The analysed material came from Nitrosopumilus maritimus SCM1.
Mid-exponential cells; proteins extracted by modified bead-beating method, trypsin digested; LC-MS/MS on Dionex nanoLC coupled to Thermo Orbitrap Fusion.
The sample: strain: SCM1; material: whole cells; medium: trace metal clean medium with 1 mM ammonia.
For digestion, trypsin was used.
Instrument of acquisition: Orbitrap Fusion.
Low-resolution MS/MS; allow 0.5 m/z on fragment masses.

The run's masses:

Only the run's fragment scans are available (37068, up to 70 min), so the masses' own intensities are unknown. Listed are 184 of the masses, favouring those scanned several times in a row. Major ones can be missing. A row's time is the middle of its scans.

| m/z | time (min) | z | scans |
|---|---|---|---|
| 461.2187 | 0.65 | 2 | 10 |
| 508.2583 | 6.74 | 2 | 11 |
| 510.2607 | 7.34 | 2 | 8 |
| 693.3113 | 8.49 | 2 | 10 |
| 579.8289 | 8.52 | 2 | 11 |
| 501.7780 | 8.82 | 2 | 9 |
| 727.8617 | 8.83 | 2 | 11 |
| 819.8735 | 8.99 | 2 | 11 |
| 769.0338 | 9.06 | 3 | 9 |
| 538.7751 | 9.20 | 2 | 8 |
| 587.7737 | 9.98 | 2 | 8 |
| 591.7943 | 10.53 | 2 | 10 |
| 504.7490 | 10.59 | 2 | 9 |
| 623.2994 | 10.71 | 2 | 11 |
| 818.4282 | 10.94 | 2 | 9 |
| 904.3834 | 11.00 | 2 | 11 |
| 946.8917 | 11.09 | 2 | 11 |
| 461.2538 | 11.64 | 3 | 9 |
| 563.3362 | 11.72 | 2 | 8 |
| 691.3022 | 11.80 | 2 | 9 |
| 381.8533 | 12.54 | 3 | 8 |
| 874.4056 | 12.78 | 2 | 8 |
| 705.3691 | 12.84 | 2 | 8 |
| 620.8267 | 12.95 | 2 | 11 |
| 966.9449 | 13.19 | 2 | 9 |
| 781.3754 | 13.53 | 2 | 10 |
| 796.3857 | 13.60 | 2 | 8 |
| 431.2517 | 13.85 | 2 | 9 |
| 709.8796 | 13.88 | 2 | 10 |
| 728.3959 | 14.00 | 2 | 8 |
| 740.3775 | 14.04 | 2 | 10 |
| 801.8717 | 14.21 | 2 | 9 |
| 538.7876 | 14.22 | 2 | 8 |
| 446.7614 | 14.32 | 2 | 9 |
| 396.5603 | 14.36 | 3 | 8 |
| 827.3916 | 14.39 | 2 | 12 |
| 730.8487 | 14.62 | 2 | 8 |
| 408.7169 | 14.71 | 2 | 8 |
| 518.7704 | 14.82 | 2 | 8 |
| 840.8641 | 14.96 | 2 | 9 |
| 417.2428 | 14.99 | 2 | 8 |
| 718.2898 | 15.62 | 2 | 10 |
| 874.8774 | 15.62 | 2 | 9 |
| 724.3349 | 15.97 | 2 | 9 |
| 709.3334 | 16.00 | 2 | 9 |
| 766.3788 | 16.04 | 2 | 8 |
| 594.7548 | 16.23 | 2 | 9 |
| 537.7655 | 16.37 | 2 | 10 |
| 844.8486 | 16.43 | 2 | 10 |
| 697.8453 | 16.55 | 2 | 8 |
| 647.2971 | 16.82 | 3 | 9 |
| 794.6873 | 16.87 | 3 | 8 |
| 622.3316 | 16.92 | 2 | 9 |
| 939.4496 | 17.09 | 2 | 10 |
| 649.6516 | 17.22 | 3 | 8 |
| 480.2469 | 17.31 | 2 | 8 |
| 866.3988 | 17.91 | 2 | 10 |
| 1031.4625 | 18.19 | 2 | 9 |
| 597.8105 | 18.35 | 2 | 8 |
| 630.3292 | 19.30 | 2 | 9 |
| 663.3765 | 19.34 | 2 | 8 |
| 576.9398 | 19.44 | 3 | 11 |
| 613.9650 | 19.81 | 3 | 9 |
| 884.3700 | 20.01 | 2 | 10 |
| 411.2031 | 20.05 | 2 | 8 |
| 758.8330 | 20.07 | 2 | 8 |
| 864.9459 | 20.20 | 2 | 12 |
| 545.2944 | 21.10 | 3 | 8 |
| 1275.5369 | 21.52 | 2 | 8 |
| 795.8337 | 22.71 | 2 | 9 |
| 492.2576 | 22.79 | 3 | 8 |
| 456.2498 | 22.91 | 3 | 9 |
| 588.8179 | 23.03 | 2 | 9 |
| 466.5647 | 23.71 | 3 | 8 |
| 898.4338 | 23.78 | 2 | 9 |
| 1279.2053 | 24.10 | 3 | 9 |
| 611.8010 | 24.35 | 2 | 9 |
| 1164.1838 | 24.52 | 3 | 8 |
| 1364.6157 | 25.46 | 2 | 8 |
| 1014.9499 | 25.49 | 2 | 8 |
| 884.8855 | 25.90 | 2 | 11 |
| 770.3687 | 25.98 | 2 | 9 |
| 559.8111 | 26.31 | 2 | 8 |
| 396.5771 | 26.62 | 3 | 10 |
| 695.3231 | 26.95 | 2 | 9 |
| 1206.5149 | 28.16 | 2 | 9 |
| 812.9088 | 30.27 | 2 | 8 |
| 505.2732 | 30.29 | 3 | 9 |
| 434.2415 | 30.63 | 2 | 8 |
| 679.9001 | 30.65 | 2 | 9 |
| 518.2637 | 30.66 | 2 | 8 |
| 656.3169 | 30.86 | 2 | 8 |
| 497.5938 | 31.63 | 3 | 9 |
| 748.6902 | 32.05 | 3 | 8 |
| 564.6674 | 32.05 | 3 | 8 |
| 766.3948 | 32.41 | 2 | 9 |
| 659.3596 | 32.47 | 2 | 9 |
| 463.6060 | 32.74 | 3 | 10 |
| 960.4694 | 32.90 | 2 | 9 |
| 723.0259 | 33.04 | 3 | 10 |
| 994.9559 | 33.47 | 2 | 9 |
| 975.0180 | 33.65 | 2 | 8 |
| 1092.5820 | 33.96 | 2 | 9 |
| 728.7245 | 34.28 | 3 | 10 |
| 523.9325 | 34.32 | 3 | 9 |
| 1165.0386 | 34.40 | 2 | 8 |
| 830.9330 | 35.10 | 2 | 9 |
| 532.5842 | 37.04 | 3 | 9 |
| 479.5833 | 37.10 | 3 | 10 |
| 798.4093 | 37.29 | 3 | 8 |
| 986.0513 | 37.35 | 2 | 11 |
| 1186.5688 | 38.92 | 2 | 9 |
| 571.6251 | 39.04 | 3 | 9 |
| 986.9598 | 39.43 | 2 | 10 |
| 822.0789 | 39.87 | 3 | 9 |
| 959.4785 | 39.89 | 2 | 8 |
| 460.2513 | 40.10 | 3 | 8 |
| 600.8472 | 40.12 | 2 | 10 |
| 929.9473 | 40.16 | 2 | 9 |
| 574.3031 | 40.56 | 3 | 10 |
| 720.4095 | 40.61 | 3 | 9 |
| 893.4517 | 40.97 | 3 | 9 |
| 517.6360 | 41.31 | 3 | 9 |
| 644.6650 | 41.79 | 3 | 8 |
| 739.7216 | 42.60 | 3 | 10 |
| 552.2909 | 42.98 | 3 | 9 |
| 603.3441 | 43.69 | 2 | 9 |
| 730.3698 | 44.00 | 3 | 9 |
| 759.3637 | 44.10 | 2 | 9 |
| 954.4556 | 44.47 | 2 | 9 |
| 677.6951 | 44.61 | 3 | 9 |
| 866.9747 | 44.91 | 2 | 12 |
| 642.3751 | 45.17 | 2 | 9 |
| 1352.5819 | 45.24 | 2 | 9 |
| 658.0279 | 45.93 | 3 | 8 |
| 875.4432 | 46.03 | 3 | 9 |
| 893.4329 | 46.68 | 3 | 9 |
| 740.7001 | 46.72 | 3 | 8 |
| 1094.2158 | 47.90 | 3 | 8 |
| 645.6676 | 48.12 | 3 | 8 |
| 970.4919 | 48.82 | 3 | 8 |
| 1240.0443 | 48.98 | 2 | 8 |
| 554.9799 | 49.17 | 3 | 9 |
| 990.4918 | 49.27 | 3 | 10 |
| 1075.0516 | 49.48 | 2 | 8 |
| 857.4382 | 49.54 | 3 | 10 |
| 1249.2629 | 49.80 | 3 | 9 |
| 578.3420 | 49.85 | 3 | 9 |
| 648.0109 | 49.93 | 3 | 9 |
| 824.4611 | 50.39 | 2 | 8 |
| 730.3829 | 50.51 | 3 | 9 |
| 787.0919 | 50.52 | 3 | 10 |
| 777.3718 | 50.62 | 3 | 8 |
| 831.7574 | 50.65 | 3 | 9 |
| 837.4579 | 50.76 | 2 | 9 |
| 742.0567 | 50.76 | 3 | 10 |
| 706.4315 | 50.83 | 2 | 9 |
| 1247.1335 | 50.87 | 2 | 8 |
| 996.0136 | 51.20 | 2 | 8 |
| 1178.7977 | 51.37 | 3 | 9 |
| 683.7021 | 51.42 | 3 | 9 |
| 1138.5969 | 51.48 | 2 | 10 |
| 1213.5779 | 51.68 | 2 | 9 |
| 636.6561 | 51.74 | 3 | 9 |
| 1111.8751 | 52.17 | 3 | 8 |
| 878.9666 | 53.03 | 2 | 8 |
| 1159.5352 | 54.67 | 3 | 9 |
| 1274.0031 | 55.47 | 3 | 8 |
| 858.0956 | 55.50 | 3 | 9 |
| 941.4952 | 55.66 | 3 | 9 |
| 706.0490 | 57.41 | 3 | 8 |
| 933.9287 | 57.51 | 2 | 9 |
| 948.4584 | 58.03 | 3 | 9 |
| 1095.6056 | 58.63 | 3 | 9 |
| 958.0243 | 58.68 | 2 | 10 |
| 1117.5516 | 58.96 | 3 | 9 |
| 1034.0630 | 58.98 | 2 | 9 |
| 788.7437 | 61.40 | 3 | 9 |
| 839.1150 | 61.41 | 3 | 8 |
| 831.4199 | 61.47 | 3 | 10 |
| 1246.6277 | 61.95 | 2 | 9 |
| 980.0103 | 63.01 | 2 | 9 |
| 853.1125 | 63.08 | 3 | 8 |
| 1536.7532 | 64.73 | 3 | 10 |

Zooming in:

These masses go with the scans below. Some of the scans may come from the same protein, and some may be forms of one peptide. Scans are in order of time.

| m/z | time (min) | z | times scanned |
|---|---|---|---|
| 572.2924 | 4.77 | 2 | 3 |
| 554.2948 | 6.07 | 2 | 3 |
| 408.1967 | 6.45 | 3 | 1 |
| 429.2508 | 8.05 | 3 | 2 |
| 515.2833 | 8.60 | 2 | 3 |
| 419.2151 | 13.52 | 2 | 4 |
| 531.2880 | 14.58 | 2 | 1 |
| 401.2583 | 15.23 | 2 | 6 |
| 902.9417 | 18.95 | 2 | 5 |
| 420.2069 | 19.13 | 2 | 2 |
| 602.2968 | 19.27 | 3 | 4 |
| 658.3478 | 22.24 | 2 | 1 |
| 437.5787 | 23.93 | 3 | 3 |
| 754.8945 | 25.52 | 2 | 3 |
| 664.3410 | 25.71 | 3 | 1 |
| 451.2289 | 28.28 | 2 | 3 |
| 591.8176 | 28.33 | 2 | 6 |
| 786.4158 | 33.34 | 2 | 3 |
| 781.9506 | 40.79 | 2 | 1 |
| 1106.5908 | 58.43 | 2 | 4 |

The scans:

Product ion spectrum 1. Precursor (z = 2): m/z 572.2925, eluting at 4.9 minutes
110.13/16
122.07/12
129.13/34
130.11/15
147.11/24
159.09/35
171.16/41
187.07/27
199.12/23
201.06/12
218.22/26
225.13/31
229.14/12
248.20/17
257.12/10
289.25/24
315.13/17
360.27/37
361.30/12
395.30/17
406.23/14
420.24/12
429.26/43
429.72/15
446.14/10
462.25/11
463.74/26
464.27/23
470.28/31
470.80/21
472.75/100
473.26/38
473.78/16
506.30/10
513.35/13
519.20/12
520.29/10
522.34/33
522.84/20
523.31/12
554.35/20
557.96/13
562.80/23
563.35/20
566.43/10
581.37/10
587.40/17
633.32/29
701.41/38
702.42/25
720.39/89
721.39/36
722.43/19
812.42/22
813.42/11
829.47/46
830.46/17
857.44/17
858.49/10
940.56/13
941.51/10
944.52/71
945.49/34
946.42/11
Possible peptides:
* DAQQNNIAAAK - near certain
Protein: Thermosome (Nmar_1577, A9A5Z5)
Marked peaks: 147.11: y1 | 218.22: y2 | 289.25: y3 | 360.27: y4 | 473.26: y5 | 587.40: y6 | 701.41: y7 | 829.47: y8 | 187.07: b2 | 315.13: b3 | 129.13: y1-H2O | 812.42: y8-NH3 | 159.09: a2 | 563.35: precursor-H2O 2+ | 361.30: y4 iso1 | 813.42: y8-NH3 iso1 | 830.46: y8 iso1

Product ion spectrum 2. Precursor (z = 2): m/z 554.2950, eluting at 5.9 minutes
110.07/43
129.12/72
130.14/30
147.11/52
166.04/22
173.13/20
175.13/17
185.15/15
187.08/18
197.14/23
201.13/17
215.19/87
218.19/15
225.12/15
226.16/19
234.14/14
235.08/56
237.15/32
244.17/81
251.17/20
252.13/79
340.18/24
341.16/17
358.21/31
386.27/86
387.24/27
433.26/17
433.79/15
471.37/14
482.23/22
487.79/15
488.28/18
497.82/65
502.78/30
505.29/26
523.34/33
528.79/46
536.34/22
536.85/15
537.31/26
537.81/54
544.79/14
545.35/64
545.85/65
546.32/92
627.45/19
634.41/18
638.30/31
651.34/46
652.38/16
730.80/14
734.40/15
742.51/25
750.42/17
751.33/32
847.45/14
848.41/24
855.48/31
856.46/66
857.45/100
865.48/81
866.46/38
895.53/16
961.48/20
Possible peptides:
* EIDVQHPAAK - near certain
Protein: Thermosome (Nmar_1577, A9A5Z5)
Marked peaks: 147.11: y1 | 218.19: y2 | 386.27: y4 | 523.34: y5 | 651.34: y6 | 750.42: y7 | 865.48: y8 | 433.26: y8 2+ | 358.21: b3 | 961.48: b9 | 129.12: y1-H2O | 201.13: y2-NH3 | 847.45: y8-H2O | 848.41: y8-NH3 | 225.12: b2-H2O | 340.18: b3-H2O | 215.19: a2 | 545.35: precursor-H2O 2+ | 110.07: immonium H | 387.24: y4 iso1 | 652.38: y6 iso1 | 866.46: y8 iso1

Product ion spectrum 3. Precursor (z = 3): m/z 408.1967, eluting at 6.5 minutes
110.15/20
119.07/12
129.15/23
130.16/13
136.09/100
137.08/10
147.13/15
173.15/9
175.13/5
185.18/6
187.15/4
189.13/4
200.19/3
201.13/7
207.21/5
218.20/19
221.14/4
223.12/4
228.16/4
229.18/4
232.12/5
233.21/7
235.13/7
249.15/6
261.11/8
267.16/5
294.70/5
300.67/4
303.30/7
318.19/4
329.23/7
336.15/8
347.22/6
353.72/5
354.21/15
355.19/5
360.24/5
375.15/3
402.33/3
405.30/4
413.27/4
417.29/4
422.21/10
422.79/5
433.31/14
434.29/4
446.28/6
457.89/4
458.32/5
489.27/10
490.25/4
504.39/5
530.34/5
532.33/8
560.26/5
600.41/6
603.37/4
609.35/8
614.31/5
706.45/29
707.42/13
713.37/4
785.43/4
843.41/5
Possible peptides:
* YSEHPYVEAK - near certain
Protein: CCA-adding enzyme (cca, A9A3X8)
Marked peaks: 147.13: y1 | 218.20: y2 | 347.22: y3 | 446.28: y4 | 609.35: y5 | 706.45: y6 | 353.72: y6 2+ | 843.41: y7 | 422.21: y7 2+ | 614.31: b5 | 129.15: y1-H2O | 200.19: y2-H2O | 201.13: y2-NH3 | 329.23: y3-H2O | 223.12: a2 | 489.27: a4 | 110.15: immonium H | 136.09: immonium Y | 707.42: y6 iso1

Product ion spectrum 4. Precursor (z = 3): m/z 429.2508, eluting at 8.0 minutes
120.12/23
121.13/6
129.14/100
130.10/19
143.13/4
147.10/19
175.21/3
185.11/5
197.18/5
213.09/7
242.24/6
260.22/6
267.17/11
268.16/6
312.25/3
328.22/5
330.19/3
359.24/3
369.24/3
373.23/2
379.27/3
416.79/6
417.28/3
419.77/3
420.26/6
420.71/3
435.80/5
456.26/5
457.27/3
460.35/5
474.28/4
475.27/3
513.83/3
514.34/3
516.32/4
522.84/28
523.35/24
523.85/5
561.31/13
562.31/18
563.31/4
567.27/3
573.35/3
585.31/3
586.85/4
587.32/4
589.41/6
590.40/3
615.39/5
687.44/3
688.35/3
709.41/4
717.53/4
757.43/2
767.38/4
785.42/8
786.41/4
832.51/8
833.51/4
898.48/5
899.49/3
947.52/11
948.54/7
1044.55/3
Possible peptides:
* IKPDDKESLIK - near certain
Protein: Thermosome (Nmar_1577, A9A5Z5)
Marked peaks: 147.10: y1 | 260.22: y2 | 373.23: y3 | 460.35: y4 | 589.41: y5 | 717.53: y6 | 359.24: y6 2+ | 832.51: y7 | 416.79: y7 2+ | 947.52: y8 | 474.28: y8 2+ | 1044.55: y9 | 522.84: y9 2+ | 586.85: y10 2+ | 129.14: y1-H2O | 561.31: b10-H2O 2+ | 590.40: y5 iso1 | 833.51: y7 iso1 | 948.54: y8 iso1

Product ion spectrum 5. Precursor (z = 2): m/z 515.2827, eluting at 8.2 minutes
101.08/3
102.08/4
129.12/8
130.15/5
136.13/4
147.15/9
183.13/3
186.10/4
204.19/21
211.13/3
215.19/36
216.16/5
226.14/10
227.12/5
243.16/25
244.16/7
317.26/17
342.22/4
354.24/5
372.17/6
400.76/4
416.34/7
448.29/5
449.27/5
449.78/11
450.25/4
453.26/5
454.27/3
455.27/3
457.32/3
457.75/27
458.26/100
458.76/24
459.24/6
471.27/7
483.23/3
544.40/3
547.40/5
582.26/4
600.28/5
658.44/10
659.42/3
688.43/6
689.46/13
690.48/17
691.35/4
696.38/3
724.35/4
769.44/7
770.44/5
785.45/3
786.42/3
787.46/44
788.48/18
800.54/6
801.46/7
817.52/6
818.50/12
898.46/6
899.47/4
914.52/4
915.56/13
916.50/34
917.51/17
Possible peptides:
* IEENQVIGK - near certain
Protein: CCA-adding enzyme (cca, A9A3X8)
Marked peaks: 147.15: y1 | 204.19: y2 | 317.26: y3 | 416.34: y4 | 544.40: y5 | 658.44: y6 | 787.46: y7 | 916.50: y8 | 243.16: b2 | 372.17: b3 | 129.12: y1-H2O | 769.44: y7-H2O | 898.46: y8-H2O | 449.78: y8-H2O 2+ | 226.14: b2-NH3 | 354.24: b3-H2O | 696.38: b6-NH3 | 215.19: a2 | 458.26: a4 or y8 2+ | 659.42: y6 iso1 | 788.48: y7 iso1 | 917.51: y8 iso1

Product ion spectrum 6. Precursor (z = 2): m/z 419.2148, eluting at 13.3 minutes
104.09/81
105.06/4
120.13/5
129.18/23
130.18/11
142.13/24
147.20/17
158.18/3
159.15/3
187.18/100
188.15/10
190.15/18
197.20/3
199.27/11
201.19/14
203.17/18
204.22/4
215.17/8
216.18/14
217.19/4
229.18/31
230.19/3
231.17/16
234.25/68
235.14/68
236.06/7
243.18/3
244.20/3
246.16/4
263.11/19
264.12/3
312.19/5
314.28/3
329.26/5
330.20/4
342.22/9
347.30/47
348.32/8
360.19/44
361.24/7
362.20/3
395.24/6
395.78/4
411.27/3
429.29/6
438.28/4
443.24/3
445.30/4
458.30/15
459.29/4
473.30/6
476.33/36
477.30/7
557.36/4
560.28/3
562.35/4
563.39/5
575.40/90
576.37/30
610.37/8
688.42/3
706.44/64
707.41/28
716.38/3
Possible peptides:
* MMVEISK - near certain
Protein: Thermosome (Nmar_1577, A9A5Z5)
Marked peaks: 147.20: y1 | 234.25: y2 | 347.30: y3 | 476.33: y4 | 575.40: y5 | 706.44: y6 | 263.11: b2 | 129.18: y1-H2O | 216.18: y2-H2O | 329.26: y3-H2O | 458.30: y4-H2O | 557.36: y5-H2O | 688.42: y6-H2O | 473.30: b4-H2O | 235.14: a2 | 477.30: y4 iso1 | 576.37: y5 iso1 | 707.41: y6 iso1

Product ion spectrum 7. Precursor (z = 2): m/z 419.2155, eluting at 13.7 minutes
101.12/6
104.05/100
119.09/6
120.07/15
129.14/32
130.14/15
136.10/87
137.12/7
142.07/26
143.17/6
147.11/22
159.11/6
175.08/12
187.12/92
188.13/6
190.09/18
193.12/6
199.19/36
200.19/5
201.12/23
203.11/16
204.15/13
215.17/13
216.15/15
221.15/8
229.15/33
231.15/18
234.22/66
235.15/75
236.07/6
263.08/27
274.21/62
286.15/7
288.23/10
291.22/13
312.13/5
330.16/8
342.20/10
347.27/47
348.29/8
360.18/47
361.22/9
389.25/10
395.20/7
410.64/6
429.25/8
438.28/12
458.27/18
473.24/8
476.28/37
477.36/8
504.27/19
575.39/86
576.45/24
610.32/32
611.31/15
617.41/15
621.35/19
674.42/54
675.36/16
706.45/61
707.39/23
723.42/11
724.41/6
The same precursor as scan 6 and at about the same time. Shared peaks include that scan's b2, y1, y2, y3, y4, y5 and y6.
Possible peptides:
* MMVEISK - near certain
Protein: Thermosome (Nmar_1577, A9A5Z5)
Marked peaks: 147.11: y1 | 234.22: y2 | 347.27: y3 | 476.28: y4 | 575.39: y5 | 288.23: y5 2+ | 706.45: y6 | 263.08: b2 | 129.14: y1-H2O | 216.15: y2-H2O | 458.27: y4-H2O | 473.24: b4-H2O | 235.15: a2 | 477.36: y4 iso1 | 576.45: y5 iso1 | 707.39: y6 iso1

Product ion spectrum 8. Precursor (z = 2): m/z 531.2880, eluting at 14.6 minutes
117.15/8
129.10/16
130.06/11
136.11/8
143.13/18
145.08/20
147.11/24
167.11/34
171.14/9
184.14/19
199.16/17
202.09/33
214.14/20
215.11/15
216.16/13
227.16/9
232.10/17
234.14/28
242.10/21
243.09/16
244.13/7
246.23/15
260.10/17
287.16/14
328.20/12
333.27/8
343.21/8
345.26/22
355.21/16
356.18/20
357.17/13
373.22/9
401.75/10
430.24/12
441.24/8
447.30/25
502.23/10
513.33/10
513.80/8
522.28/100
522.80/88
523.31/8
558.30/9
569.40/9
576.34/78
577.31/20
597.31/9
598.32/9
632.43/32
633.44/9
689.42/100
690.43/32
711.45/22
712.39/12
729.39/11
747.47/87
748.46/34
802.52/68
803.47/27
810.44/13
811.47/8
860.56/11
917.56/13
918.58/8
Possible peptides:
* QMIIENVSK - near certain
Protein: Uncharacterized protein (Nmar_1190, A9A5T1)
Marked peaks: 147.11: y1 | 234.14: y2 | 333.27: y3 | 447.30: y4 | 576.34: y5 | 689.42: y6 | 802.52: y7 | 401.75: y7 2+ | 260.10: b2 | 373.22: b3 | 729.39: b6 | 129.10: y1-H2O | 430.24: y4-NH3 | 558.30: y5-H2O | 242.10: b2-H2O | 355.21: b3-H2O | 356.18: b3-NH3 | 597.31: b5-H2O | 598.32: b5-NH3 | 711.45: b6-H2O | 810.44: b7-H2O | 232.10: a2 | 345.26: a3 | 522.28: precursor-H2O 2+ | 577.31: y5 iso1 | 690.43: y6 iso1 | 803.47: y7 iso1

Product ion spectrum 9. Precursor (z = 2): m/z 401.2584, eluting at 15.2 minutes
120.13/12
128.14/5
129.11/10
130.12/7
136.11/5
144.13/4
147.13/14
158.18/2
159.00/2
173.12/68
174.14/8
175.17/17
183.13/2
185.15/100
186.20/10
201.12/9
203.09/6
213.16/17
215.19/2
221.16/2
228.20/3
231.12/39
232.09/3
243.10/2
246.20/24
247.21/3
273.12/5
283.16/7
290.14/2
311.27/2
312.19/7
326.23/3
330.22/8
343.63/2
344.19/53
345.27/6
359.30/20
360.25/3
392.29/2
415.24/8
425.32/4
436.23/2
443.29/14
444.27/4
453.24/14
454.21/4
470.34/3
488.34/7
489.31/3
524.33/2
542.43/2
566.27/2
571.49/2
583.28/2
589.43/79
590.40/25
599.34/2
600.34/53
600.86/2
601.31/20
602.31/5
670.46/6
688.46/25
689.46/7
Possible peptides:
* LVTELVK - near certain
Protein: Thermosome (Nmar_1577, A9A5Z5)
Marked peaks: 147.13: y1 | 246.20: y2 | 359.30: y3 | 488.34: y4 | 589.43: y5 | 688.46: y6 | 213.16: b2 | 443.29: b4 | 129.11: y1-H2O | 228.20: y2-H2O | 470.34: y4-H2O | 670.46: y6-H2O | 425.32: b4-H2O | 185.15: a2 | 415.24: a4 | 360.25: y3 iso1 | 444.27: b4 iso1 | 489.31: y4 iso1 | 590.40: y5 iso1 | 689.46: y6 iso1

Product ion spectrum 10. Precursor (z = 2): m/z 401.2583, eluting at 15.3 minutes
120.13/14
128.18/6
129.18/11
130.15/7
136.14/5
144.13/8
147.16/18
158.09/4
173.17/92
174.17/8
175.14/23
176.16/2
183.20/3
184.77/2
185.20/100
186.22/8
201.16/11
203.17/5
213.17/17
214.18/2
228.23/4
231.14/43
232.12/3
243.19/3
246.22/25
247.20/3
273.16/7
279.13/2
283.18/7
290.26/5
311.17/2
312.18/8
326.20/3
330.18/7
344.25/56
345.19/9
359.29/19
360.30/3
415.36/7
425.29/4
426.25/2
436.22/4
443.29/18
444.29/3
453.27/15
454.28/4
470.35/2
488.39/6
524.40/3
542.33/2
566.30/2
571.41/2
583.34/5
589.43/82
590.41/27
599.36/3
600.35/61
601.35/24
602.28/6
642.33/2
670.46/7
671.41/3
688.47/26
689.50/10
The same precursor as scan 9 and at about the same time. Shared peaks include scan 9's b2, b4, y1, y2, y3, y4, y5 and y6.
Possible peptides:
* LVTELVK - near certain
Protein: Thermosome (Nmar_1577, A9A5Z5)
Marked peaks: 147.16: y1 | 246.22: y2 | 359.29: y3 | 488.39: y4 | 589.43: y5 | 688.47: y6 | 213.17: b2 | 443.29: b4 | 129.18: y1-H2O | 228.23: y2-H2O | 470.35: y4-H2O | 571.41: y5-H2O | 670.46: y6-H2O | 425.29: b4-H2O | 185.20: a2 | 360.30: y3 iso1 | 444.29: b4 iso1 | 590.41: y5 iso1 | 689.50: y6 iso1

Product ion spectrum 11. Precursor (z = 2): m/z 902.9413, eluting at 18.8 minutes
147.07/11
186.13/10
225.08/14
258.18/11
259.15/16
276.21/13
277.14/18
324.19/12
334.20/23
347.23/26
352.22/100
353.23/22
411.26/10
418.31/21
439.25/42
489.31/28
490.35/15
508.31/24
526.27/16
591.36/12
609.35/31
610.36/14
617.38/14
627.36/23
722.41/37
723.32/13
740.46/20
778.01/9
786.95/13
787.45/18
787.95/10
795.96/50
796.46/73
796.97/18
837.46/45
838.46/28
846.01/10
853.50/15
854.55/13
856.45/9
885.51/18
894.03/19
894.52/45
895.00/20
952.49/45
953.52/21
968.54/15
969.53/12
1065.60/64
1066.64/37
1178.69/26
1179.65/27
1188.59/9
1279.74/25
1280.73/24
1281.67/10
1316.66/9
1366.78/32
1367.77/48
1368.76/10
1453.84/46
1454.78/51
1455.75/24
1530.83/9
Possible peptides:
* DVHSSTIIDGYQAAAEK - near certain
Protein: Thermosome (Nmar_1577, A9A5Z5)
Marked peaks: 147.07: y1 | 276.21: y2 | 347.23: y3 | 418.31: y4 | 489.31: y5 | 617.38: y6 | 837.46: y8 | 952.49: y9 | 1065.60: y10 | 1178.69: y11 | 1279.74: y12 | 1366.78: y13 | 1453.84: y14 | 795.96: y15 2+ | 352.22: b3 | 439.25: b4 | 526.27: b5 | 627.36: b6 | 740.46: b7 | 853.50: b8 | 968.54: b9 | 1188.59: b11 | 1316.66: b12 | 258.18: y2-H2O | 259.15: y2-NH3 | 334.20: b3-H2O | 508.31: b5-H2O | 609.35: b6-H2O | 722.41: b7-H2O | 324.19: a3 | 411.26: a4 | 894.03: precursor-H2O 2+ | 353.23: b3 iso1 | 610.36: b6-H2O iso1 | 723.32: b7-H2O iso1 | 838.46: y8 iso1 | 953.52: y9 iso1 | 1066.64: y10 iso1 | 1280.73: y12 iso1 | 1454.78: y14 iso1

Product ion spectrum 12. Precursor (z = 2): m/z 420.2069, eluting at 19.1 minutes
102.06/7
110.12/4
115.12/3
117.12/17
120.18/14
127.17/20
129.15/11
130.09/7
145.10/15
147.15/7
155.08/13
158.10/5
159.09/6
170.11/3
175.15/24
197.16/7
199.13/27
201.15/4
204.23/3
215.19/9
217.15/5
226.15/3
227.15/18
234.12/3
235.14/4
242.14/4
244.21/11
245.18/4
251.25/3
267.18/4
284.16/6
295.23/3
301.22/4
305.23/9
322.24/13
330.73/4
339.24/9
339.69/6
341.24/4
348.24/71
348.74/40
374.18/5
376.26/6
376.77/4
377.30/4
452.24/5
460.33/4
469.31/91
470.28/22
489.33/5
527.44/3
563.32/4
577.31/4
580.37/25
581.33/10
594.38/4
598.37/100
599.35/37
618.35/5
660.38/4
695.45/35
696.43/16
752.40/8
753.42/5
Possible peptides:
* SGPEFFR - near certain
Protein: CCA-adding enzyme (cca, A9A3X8)
Marked peaks: 175.15: y1 | 322.24: y2 | 469.31: y3 | 598.37: y4 | 695.45: y5 | 348.24: y5 2+ | 752.40: y6 | 376.77: y6 2+ | 145.10: b2 | 242.14: b3 | 158.10: y1-NH3 | 305.23: y2-NH3 | 452.24: y3-NH3 | 580.37: y4-H2O | 339.24: y5-H2O 2+ | 127.17: b2-H2O | 117.12: a2 | 120.18: immonium F | 470.28: y3 iso1 | 599.35: y4 iso1 | 696.43: y5 iso1 | 753.42: y6 iso1

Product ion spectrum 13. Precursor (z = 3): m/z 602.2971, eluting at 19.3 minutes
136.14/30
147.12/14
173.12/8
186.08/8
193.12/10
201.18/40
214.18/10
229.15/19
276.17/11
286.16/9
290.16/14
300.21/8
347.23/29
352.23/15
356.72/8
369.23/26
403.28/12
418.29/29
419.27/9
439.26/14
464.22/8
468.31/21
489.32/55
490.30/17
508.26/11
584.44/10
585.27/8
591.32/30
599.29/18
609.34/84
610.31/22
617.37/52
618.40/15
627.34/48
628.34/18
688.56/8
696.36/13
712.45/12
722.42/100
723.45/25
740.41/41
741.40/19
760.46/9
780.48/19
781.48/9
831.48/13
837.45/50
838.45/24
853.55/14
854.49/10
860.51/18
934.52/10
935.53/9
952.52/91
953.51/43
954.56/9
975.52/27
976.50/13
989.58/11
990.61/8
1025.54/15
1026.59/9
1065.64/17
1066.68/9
The same neutral mass as scan 11, in a different charge state. Shared peaks include that scan's y2, y3, y4, y5, y6, y8, y9 and y10.
Possible peptides:
* DVHSSTIIDGYQAAAEK - near certain
Protein: Thermosome (Nmar_1577, A9A5Z5)
Marked peaks: 147.12: y1 | 276.17: y2 | 347.23: y3 | 418.29: y4 | 489.32: y5 | 617.37: y6 | 780.48: y7 | 837.45: y8 | 952.52: y9 | 1065.64: y10 | 352.23: b3 | 439.26: b4 | 627.34: b6 | 740.41: b7 | 853.55: b8 | 1025.54: b10 | 300.21: y6-H2O 2+ | 934.52: y9-H2O | 508.26: b5-H2O | 609.34: b6-H2O | 722.42: b7-H2O | 712.45: a7 | 599.29: a6 or y6-H2O | 136.14: immonium Y | 490.30: y5 iso1 | 610.31: b6-H2O iso1 | 618.40: y6 iso1 | 628.34: b6 iso1 | 723.45: b7-H2O iso1 | 741.40: b7 iso1 | 781.48: y7 iso1 | 838.45: y8 iso1 | 953.51: y9 iso1 | 1026.59: b10 iso1 | 1066.68: y10 iso1

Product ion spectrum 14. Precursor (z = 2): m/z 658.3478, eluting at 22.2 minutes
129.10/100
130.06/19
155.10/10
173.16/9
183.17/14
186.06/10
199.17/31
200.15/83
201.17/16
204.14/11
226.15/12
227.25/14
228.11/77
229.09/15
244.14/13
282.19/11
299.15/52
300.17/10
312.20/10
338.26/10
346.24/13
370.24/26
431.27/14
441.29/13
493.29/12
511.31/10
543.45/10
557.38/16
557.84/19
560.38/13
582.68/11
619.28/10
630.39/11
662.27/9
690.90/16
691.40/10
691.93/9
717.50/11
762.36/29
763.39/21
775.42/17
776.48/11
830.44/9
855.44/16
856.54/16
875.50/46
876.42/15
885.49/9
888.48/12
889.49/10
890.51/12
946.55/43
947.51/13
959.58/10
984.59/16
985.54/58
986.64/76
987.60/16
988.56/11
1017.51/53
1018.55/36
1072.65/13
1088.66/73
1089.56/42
Possible peptides:
* NLAAAISDENIGK - near certain
Protein: CCA-adding enzyme (cca, A9A3X8)
Marked peaks: 204.14: y2 | 431.27: y4 | 560.38: y5 | 338.26: y6 2+ | 762.36: y7 | 875.50: y8 | 946.55: y9 | 1017.51: y10 | 1088.66: y11 | 228.11: b2 | 299.15: b3 | 370.24: b4 | 441.29: b5 | 885.49: b9 | 129.10: y1-H2O | 186.06: y2-H2O | 282.19: b3-NH3 | 200.15: a2 | 876.42: y8 iso1 | 947.51: y9 iso1 | 1018.55: y10 iso1 | 1089.56: y11 iso1

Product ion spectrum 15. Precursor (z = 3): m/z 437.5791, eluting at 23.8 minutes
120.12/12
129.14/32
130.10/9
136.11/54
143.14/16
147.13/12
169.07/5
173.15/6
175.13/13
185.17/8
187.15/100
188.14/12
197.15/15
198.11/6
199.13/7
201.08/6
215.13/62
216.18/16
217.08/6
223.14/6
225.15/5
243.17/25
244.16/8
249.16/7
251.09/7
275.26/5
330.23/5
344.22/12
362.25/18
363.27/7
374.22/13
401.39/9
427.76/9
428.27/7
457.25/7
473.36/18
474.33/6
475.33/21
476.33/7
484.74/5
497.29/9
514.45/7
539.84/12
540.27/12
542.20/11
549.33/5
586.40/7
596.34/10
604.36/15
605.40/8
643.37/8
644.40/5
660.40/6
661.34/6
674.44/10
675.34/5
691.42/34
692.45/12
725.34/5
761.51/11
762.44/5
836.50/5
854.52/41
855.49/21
Possible peptides:
* TLEIYSELSKK - near certain
Protein: Thermosome (Nmar_1577, A9A5Z5)
Marked peaks: 147.13: y1 | 275.26: y2 | 362.25: y3 | 475.33: y4 | 604.36: y5 | 691.42: y6 | 854.52: y7 | 427.76: y7 2+ | 215.13: b2 | 344.22: b3 | 457.25: b4 | 129.14: y1-H2O | 586.40: y5-H2O | 539.84: y9-H2O 2+ | 596.34: y10-H2O 2+ | 197.15: b2-H2O | 187.15: a2 | 136.11: immonium Y | 476.33: y4 iso1 | 692.45: y6 iso1 | 855.49: y7 iso1

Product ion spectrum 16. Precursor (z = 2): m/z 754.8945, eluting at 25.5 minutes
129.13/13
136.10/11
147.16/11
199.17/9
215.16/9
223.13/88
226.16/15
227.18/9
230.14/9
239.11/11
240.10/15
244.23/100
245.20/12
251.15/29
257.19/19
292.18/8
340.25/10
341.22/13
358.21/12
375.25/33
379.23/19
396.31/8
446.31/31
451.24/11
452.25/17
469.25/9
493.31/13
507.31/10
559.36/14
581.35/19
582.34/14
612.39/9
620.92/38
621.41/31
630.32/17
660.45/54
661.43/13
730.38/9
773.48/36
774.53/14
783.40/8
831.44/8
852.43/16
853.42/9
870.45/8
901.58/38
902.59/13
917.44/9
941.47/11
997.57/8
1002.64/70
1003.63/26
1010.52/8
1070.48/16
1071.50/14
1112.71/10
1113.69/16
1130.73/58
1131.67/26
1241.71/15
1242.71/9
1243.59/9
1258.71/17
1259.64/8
Possible peptides:
* SYQQTQITIAMPK - near certain
Protein: Uncharacterized protein (Nmar_1190, A9A5T1)
Marked peaks: 147.16: y1 | 244.23: y2 | 375.25: y3 | 446.31: y4 | 559.36: y5 | 660.45: y6 | 773.48: y7 | 901.58: y8 | 451.24: y8 2+ | 1002.64: y9 | 1130.73: y10 | 1258.71: y11 | 251.15: b2 | 379.23: b3 | 507.31: b4 | 129.13: y1-H2O | 226.16: y2-H2O | 358.21: y3-NH3 | 1112.71: y10-H2O | 1113.69: y10-NH3 | 1241.71: y11-NH3 | 620.92: y11-H2O 2+ | 831.44: b7-H2O | 223.13: a2 | 136.10: immonium Y | 661.43: y6 iso1 | 774.53: y7 iso1 | 902.59: y8 iso1 | 1003.63: y9 iso1 | 1131.67: y10 iso1 | 1242.71: y11-NH3 iso1 | 1259.64: y11 iso1

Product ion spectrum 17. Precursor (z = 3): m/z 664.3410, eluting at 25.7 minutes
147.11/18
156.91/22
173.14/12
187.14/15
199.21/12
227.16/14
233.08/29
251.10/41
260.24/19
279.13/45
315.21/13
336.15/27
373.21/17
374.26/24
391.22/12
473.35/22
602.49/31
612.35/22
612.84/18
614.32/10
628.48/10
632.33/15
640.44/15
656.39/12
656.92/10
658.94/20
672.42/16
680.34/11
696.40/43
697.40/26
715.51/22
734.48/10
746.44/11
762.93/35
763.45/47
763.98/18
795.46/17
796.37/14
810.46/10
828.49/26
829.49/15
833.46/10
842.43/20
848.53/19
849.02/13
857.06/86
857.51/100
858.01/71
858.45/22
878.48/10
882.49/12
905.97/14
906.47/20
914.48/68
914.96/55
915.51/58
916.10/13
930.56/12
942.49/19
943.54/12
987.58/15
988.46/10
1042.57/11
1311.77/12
Possible peptides:
* YDGMGRPQVGNTIEVNLK - near certain
Protein: Uncharacterized protein (Nmar_1190, A9A5T1)
Marked peaks: 147.11: y1 | 260.24: y2 | 374.26: y3 | 473.35: y4 | 602.49: y5 | 715.51: y6 | 930.56: y8 | 987.58: y9 | 1311.77: y12 | 656.39: y12 2+ | 734.48: y13 2+ | 762.93: y14 2+ | 828.49: y15 2+ | 857.06: y16 2+ | 914.48: y17 2+ | 279.13: b2 | 336.15: b3 | 680.34: b6 | 251.10: a2 | 988.46: y9 iso1

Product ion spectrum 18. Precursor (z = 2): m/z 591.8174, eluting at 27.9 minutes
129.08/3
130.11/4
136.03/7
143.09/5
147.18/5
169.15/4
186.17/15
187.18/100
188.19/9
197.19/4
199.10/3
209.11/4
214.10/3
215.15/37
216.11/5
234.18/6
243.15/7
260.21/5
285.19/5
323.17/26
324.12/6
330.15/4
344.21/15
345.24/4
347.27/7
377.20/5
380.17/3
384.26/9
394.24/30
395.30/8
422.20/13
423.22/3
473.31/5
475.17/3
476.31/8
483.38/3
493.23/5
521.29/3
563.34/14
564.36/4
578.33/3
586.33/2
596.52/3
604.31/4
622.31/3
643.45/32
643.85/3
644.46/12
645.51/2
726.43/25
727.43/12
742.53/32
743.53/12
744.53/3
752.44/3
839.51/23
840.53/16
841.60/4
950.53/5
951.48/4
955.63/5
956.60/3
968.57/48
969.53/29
Against scan 15, the neutral mass is about 128.10 Da lighter. Shared peaks include scan 15's b2, b3 and y1. Shifted by that mass: that scan's y3 to 234.18 (y2 here), y4 to 347.27 (y3 here), y5 to 476.31 (y4 here), y6 to 563.34 (y5 here), y7 to 726.43 (y6 here).
Possible peptides:
* TLEIYSELSK - near certain
Protein: Thermosome (Nmar_1577, A9A5Z5)
Marked peaks: 147.18: y1 | 234.18: y2 | 347.27: y3 | 476.31: y4 | 563.34: y5 | 726.43: y6 | 839.51: y7 | 968.57: y8 | 215.15: b2 | 344.21: b3 | 129.08: y1-H2O | 130.11: y1-NH3 | 330.15: y3-NH3 | 950.53: y8-H2O | 197.19: b2-H2O | 187.18: a2 | 136.03: immonium Y | 564.36: y5 iso1 | 727.43: y6 iso1 | 840.53: y7 iso1 | 969.53: y8 iso1

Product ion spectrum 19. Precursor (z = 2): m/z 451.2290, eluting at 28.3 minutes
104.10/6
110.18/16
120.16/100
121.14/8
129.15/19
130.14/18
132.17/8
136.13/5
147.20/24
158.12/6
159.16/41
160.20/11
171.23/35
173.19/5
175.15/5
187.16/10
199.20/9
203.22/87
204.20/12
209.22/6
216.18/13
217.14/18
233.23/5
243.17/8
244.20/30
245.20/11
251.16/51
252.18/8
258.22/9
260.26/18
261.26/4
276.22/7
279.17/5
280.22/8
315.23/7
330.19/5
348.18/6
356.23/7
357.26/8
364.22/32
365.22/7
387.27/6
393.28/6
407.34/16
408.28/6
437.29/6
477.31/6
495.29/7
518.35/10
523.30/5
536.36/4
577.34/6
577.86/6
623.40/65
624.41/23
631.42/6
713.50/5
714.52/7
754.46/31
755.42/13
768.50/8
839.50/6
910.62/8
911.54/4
Possible peptides:
* FMSEFLK - near certain
Protein: CCA-adding enzyme (cca, A9A3X8)
Marked peaks: 147.20: y1 | 260.26: y2 | 407.34: y3 | 536.36: y4 | 623.40: y5 | 754.46: y6 | 279.17: b2 | 495.29: b4 | 755.42: b6 | 129.15: y1-H2O | 243.17: y2-NH3 | 518.35: y4-H2O | 348.18: b3-H2O | 477.31: b4-H2O | 251.16: a2 | 104.10: immonium M | 408.28: y3 iso1 | 624.41: y5 iso1

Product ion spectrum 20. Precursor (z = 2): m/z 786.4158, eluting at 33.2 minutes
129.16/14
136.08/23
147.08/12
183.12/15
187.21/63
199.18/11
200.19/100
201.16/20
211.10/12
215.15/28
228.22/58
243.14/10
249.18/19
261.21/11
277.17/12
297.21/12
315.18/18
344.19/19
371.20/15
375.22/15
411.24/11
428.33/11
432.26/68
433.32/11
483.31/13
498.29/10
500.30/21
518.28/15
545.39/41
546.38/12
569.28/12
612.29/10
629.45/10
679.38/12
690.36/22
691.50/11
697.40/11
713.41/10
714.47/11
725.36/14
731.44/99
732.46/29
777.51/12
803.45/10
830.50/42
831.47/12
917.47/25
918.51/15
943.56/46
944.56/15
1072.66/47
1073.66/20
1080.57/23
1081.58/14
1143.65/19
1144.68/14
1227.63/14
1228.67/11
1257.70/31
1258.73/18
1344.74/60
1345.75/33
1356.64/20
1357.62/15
Possible peptides:
* NLSNAELVWIGNNK - near certain
Protein: CCA-adding enzyme (cca, A9A3X8)
Marked peaks: 147.08: y1 | 261.21: y2 | 375.22: y3 | 432.26: y4 | 545.39: y5 | 731.44: y6 | 830.50: y7 | 943.56: y8 | 1072.66: y9 | 1143.65: y10 | 1257.70: y11 | 1344.74: y12 | 228.22: b2 | 315.18: b3 | 500.30: b5 | 129.16: y1-H2O | 243.14: y2-H2O | 713.41: y6-H2O | 211.10: b2-NH3 | 297.21: b3-H2O | 411.24: b4-H2O | 483.31: b5-NH3 | 612.29: b6-NH3 | 725.36: b7-NH3 | 200.19: a2 | 629.45: b6 or y11 2+ | 714.47: y6-NH3 or a7 | 777.51: precursor-H2O 2+ | 433.32: y4 iso1 | 546.38: y5 iso1 | 732.46: y6 iso1 | 831.47: y7 iso1 | 944.56: y8 iso1 | 1073.66: y9 iso1 | 1144.68: y10 iso1 | 1258.73: y11 iso1 | 1345.75: y12 iso1

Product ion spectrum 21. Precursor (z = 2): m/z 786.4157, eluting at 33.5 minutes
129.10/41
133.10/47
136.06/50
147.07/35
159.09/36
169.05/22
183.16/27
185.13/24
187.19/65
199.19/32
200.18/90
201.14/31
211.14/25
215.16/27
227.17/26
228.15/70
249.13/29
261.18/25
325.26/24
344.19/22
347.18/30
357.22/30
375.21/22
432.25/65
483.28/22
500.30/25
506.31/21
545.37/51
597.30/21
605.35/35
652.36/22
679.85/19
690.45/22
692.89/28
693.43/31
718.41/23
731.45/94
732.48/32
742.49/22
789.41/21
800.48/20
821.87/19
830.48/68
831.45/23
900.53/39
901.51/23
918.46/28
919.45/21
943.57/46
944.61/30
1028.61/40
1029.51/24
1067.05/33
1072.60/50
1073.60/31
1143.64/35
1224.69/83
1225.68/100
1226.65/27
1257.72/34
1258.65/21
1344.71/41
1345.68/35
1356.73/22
Same precursor as scan 20 and at about the same time. Shared peaks include scan 20's y5, y6, y7, y8, y9, y10, y11 and y12.
Possible peptides:
* NLSNAELVWIGNNK - near certain
Protein: CCA-adding enzyme (cca, A9A3X8)
Marked peaks: 147.07: y1 | 261.18: y2 | 375.21: y3 | 432.25: y4 | 545.37: y5 | 731.45: y6 | 830.48: y7 | 943.57: y8 | 1072.60: y9 | 1143.64: y10 | 1257.72: y11 | 1344.71: y12 | 228.15: b2 | 500.30: b5 | 742.49: b7 | 129.10: y1-H2O | 357.22: y3-H2O | 211.14: b2-NH3 | 483.28: b5-NH3 | 200.18: a2 | 159.09: immonium W | 732.48: y6 iso1 | 831.45: y7 iso1 | 944.61: y8 iso1 | 1073.60: y9 iso1 | 1258.65: y11 iso1 | 1345.68: y12 iso1

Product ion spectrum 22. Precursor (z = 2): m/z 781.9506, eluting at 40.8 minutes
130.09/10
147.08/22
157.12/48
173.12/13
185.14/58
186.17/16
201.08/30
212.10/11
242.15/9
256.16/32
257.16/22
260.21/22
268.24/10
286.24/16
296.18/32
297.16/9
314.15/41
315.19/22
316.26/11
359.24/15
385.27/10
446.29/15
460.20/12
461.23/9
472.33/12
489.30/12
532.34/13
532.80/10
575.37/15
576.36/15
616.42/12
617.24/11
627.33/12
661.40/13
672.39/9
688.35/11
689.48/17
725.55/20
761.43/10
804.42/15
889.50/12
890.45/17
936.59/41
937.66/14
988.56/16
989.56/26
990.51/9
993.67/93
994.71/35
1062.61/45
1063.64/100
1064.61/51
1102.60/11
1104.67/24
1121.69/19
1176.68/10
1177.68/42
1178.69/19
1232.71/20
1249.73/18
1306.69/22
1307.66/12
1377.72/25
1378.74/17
Possible peptides:
* (ac)-ASIQQGPNGPVLVLK - near certain
Protein: Thermosome (Nmar_1577, A9A5Z5)
Marked peaks: 147.08: y1 | 260.21: y2 | 359.24: y3 | 472.33: y4 | 725.55: y7 | 936.59: y9 | 993.67: y10 | 1121.69: y11 | 1249.73: y12 | 201.08: b2 | 314.15: b3 | 627.33: b6 | 130.09: y1-NH3 | 242.15: y2-H2O | 1104.67: y11-NH3 | 1232.71: y12-NH3 | 296.18: b3-H2O | 173.12: a2 | 286.24: a3 | 1176.68: a12 | 937.66: y9 iso1 | 994.71: y10 iso1

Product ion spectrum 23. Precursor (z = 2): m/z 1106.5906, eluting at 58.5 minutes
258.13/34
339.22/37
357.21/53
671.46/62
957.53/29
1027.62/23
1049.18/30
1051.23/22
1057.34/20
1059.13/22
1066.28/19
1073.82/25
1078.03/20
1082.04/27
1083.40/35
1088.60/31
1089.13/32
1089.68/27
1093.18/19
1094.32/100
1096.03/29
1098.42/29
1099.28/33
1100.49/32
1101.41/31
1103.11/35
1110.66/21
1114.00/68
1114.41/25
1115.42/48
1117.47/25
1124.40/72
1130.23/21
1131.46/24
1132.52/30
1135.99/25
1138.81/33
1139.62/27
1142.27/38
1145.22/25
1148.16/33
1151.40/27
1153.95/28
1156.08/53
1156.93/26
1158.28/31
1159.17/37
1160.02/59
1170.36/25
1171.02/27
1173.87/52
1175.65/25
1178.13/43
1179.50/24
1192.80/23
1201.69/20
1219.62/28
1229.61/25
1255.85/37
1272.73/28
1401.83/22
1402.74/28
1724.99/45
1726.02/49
Possible peptides:
* EQVMPLLEAIMSAQPTVNIK - very likely
Protein: Uncharacterized protein (Nmar_1190, A9A5T1)
Marked peaks: 671.46: y6 | 957.53: y9 | 1088.60: y10 | 1201.69: y11 | 1272.73: y12 | 1401.83: y13 | 1724.99: y16 | 258.13: b2 | 357.21: b3 | 339.22: b3-H2O | 1098.42: precursor-NH3 2+ | 1726.02: y16 iso1

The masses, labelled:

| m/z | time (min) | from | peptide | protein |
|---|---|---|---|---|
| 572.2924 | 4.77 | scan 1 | DAQQNNIAAAK | Thermosome (A9A5Z5) |
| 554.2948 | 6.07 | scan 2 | EIDVQHPAAK | Thermosome (A9A5Z5) |
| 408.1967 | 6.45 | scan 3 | YSEHPYVEAK | cca |
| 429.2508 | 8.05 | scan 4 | IKPDDKESLIK | Thermosome (A9A5Z5) |
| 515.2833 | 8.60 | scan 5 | IEENQVIGK | cca |
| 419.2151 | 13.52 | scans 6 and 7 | MMVEISK | Thermosome (A9A5Z5) |
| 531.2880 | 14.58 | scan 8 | QMIIENVSK | Uncharacterized protein (A9A5T1) |
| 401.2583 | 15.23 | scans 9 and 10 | LVTELVK | Thermosome (A9A5Z5) |
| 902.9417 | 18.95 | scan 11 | DVHSSTIIDGYQAAAEK | Thermosome (A9A5Z5) |
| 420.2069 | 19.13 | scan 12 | SGPEFFR | cca |
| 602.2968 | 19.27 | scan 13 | DVHSSTIIDGYQAAAEK | Thermosome (A9A5Z5) |
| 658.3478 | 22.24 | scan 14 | NLAAAISDENIGK | cca |
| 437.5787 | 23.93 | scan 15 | TLEIYSELSKK | Thermosome (A9A5Z5) |
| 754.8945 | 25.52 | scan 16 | SYQQTQITIAMPK | Uncharacterized protein (A9A5T1) |
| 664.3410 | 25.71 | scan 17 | YDGMGRPQVGNTIEVNLK | Uncharacterized protein (A9A5T1) |
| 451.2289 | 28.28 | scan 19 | FMSEFLK | cca |
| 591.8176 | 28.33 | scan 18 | TLEIYSELSK | Thermosome (A9A5Z5) |
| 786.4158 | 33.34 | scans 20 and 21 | NLSNAELVWIGNNK | cca |
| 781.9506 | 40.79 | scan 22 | (ac)-ASIQQGPNGPVLVLK | Thermosome (A9A5Z5) |
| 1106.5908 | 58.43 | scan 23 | EQVMPLLEAIMSAQPTVNIK | Uncharacterized protein (A9A5T1) |

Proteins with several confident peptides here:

- Scans 1, 2, 4, 6, 7, 9, 10, 11, 13, 15, 18 and 22: 9 peptides of Thermosome (Nmar_1577, A9A5Z5). These scans cover residues 2-16, 26-43, 74-90 and 121-159 of its 540 residues.
- Scans 3, 5, 12, 14, 19, 20 and 21: 6 peptides of CCA-adding enzyme (cca, A9A3X8). These scans cover residues 100-109, 201-209, 229-241, 341-347, 358-371 and 387-393 of its 443 residues.
- Scans 8, 16, 17 and 23: 4 peptides of Uncharacterized protein (Nmar_1190, A9A5T1). These scans cover residues 16-24, 32-64 and 67-84 of its 86 residues.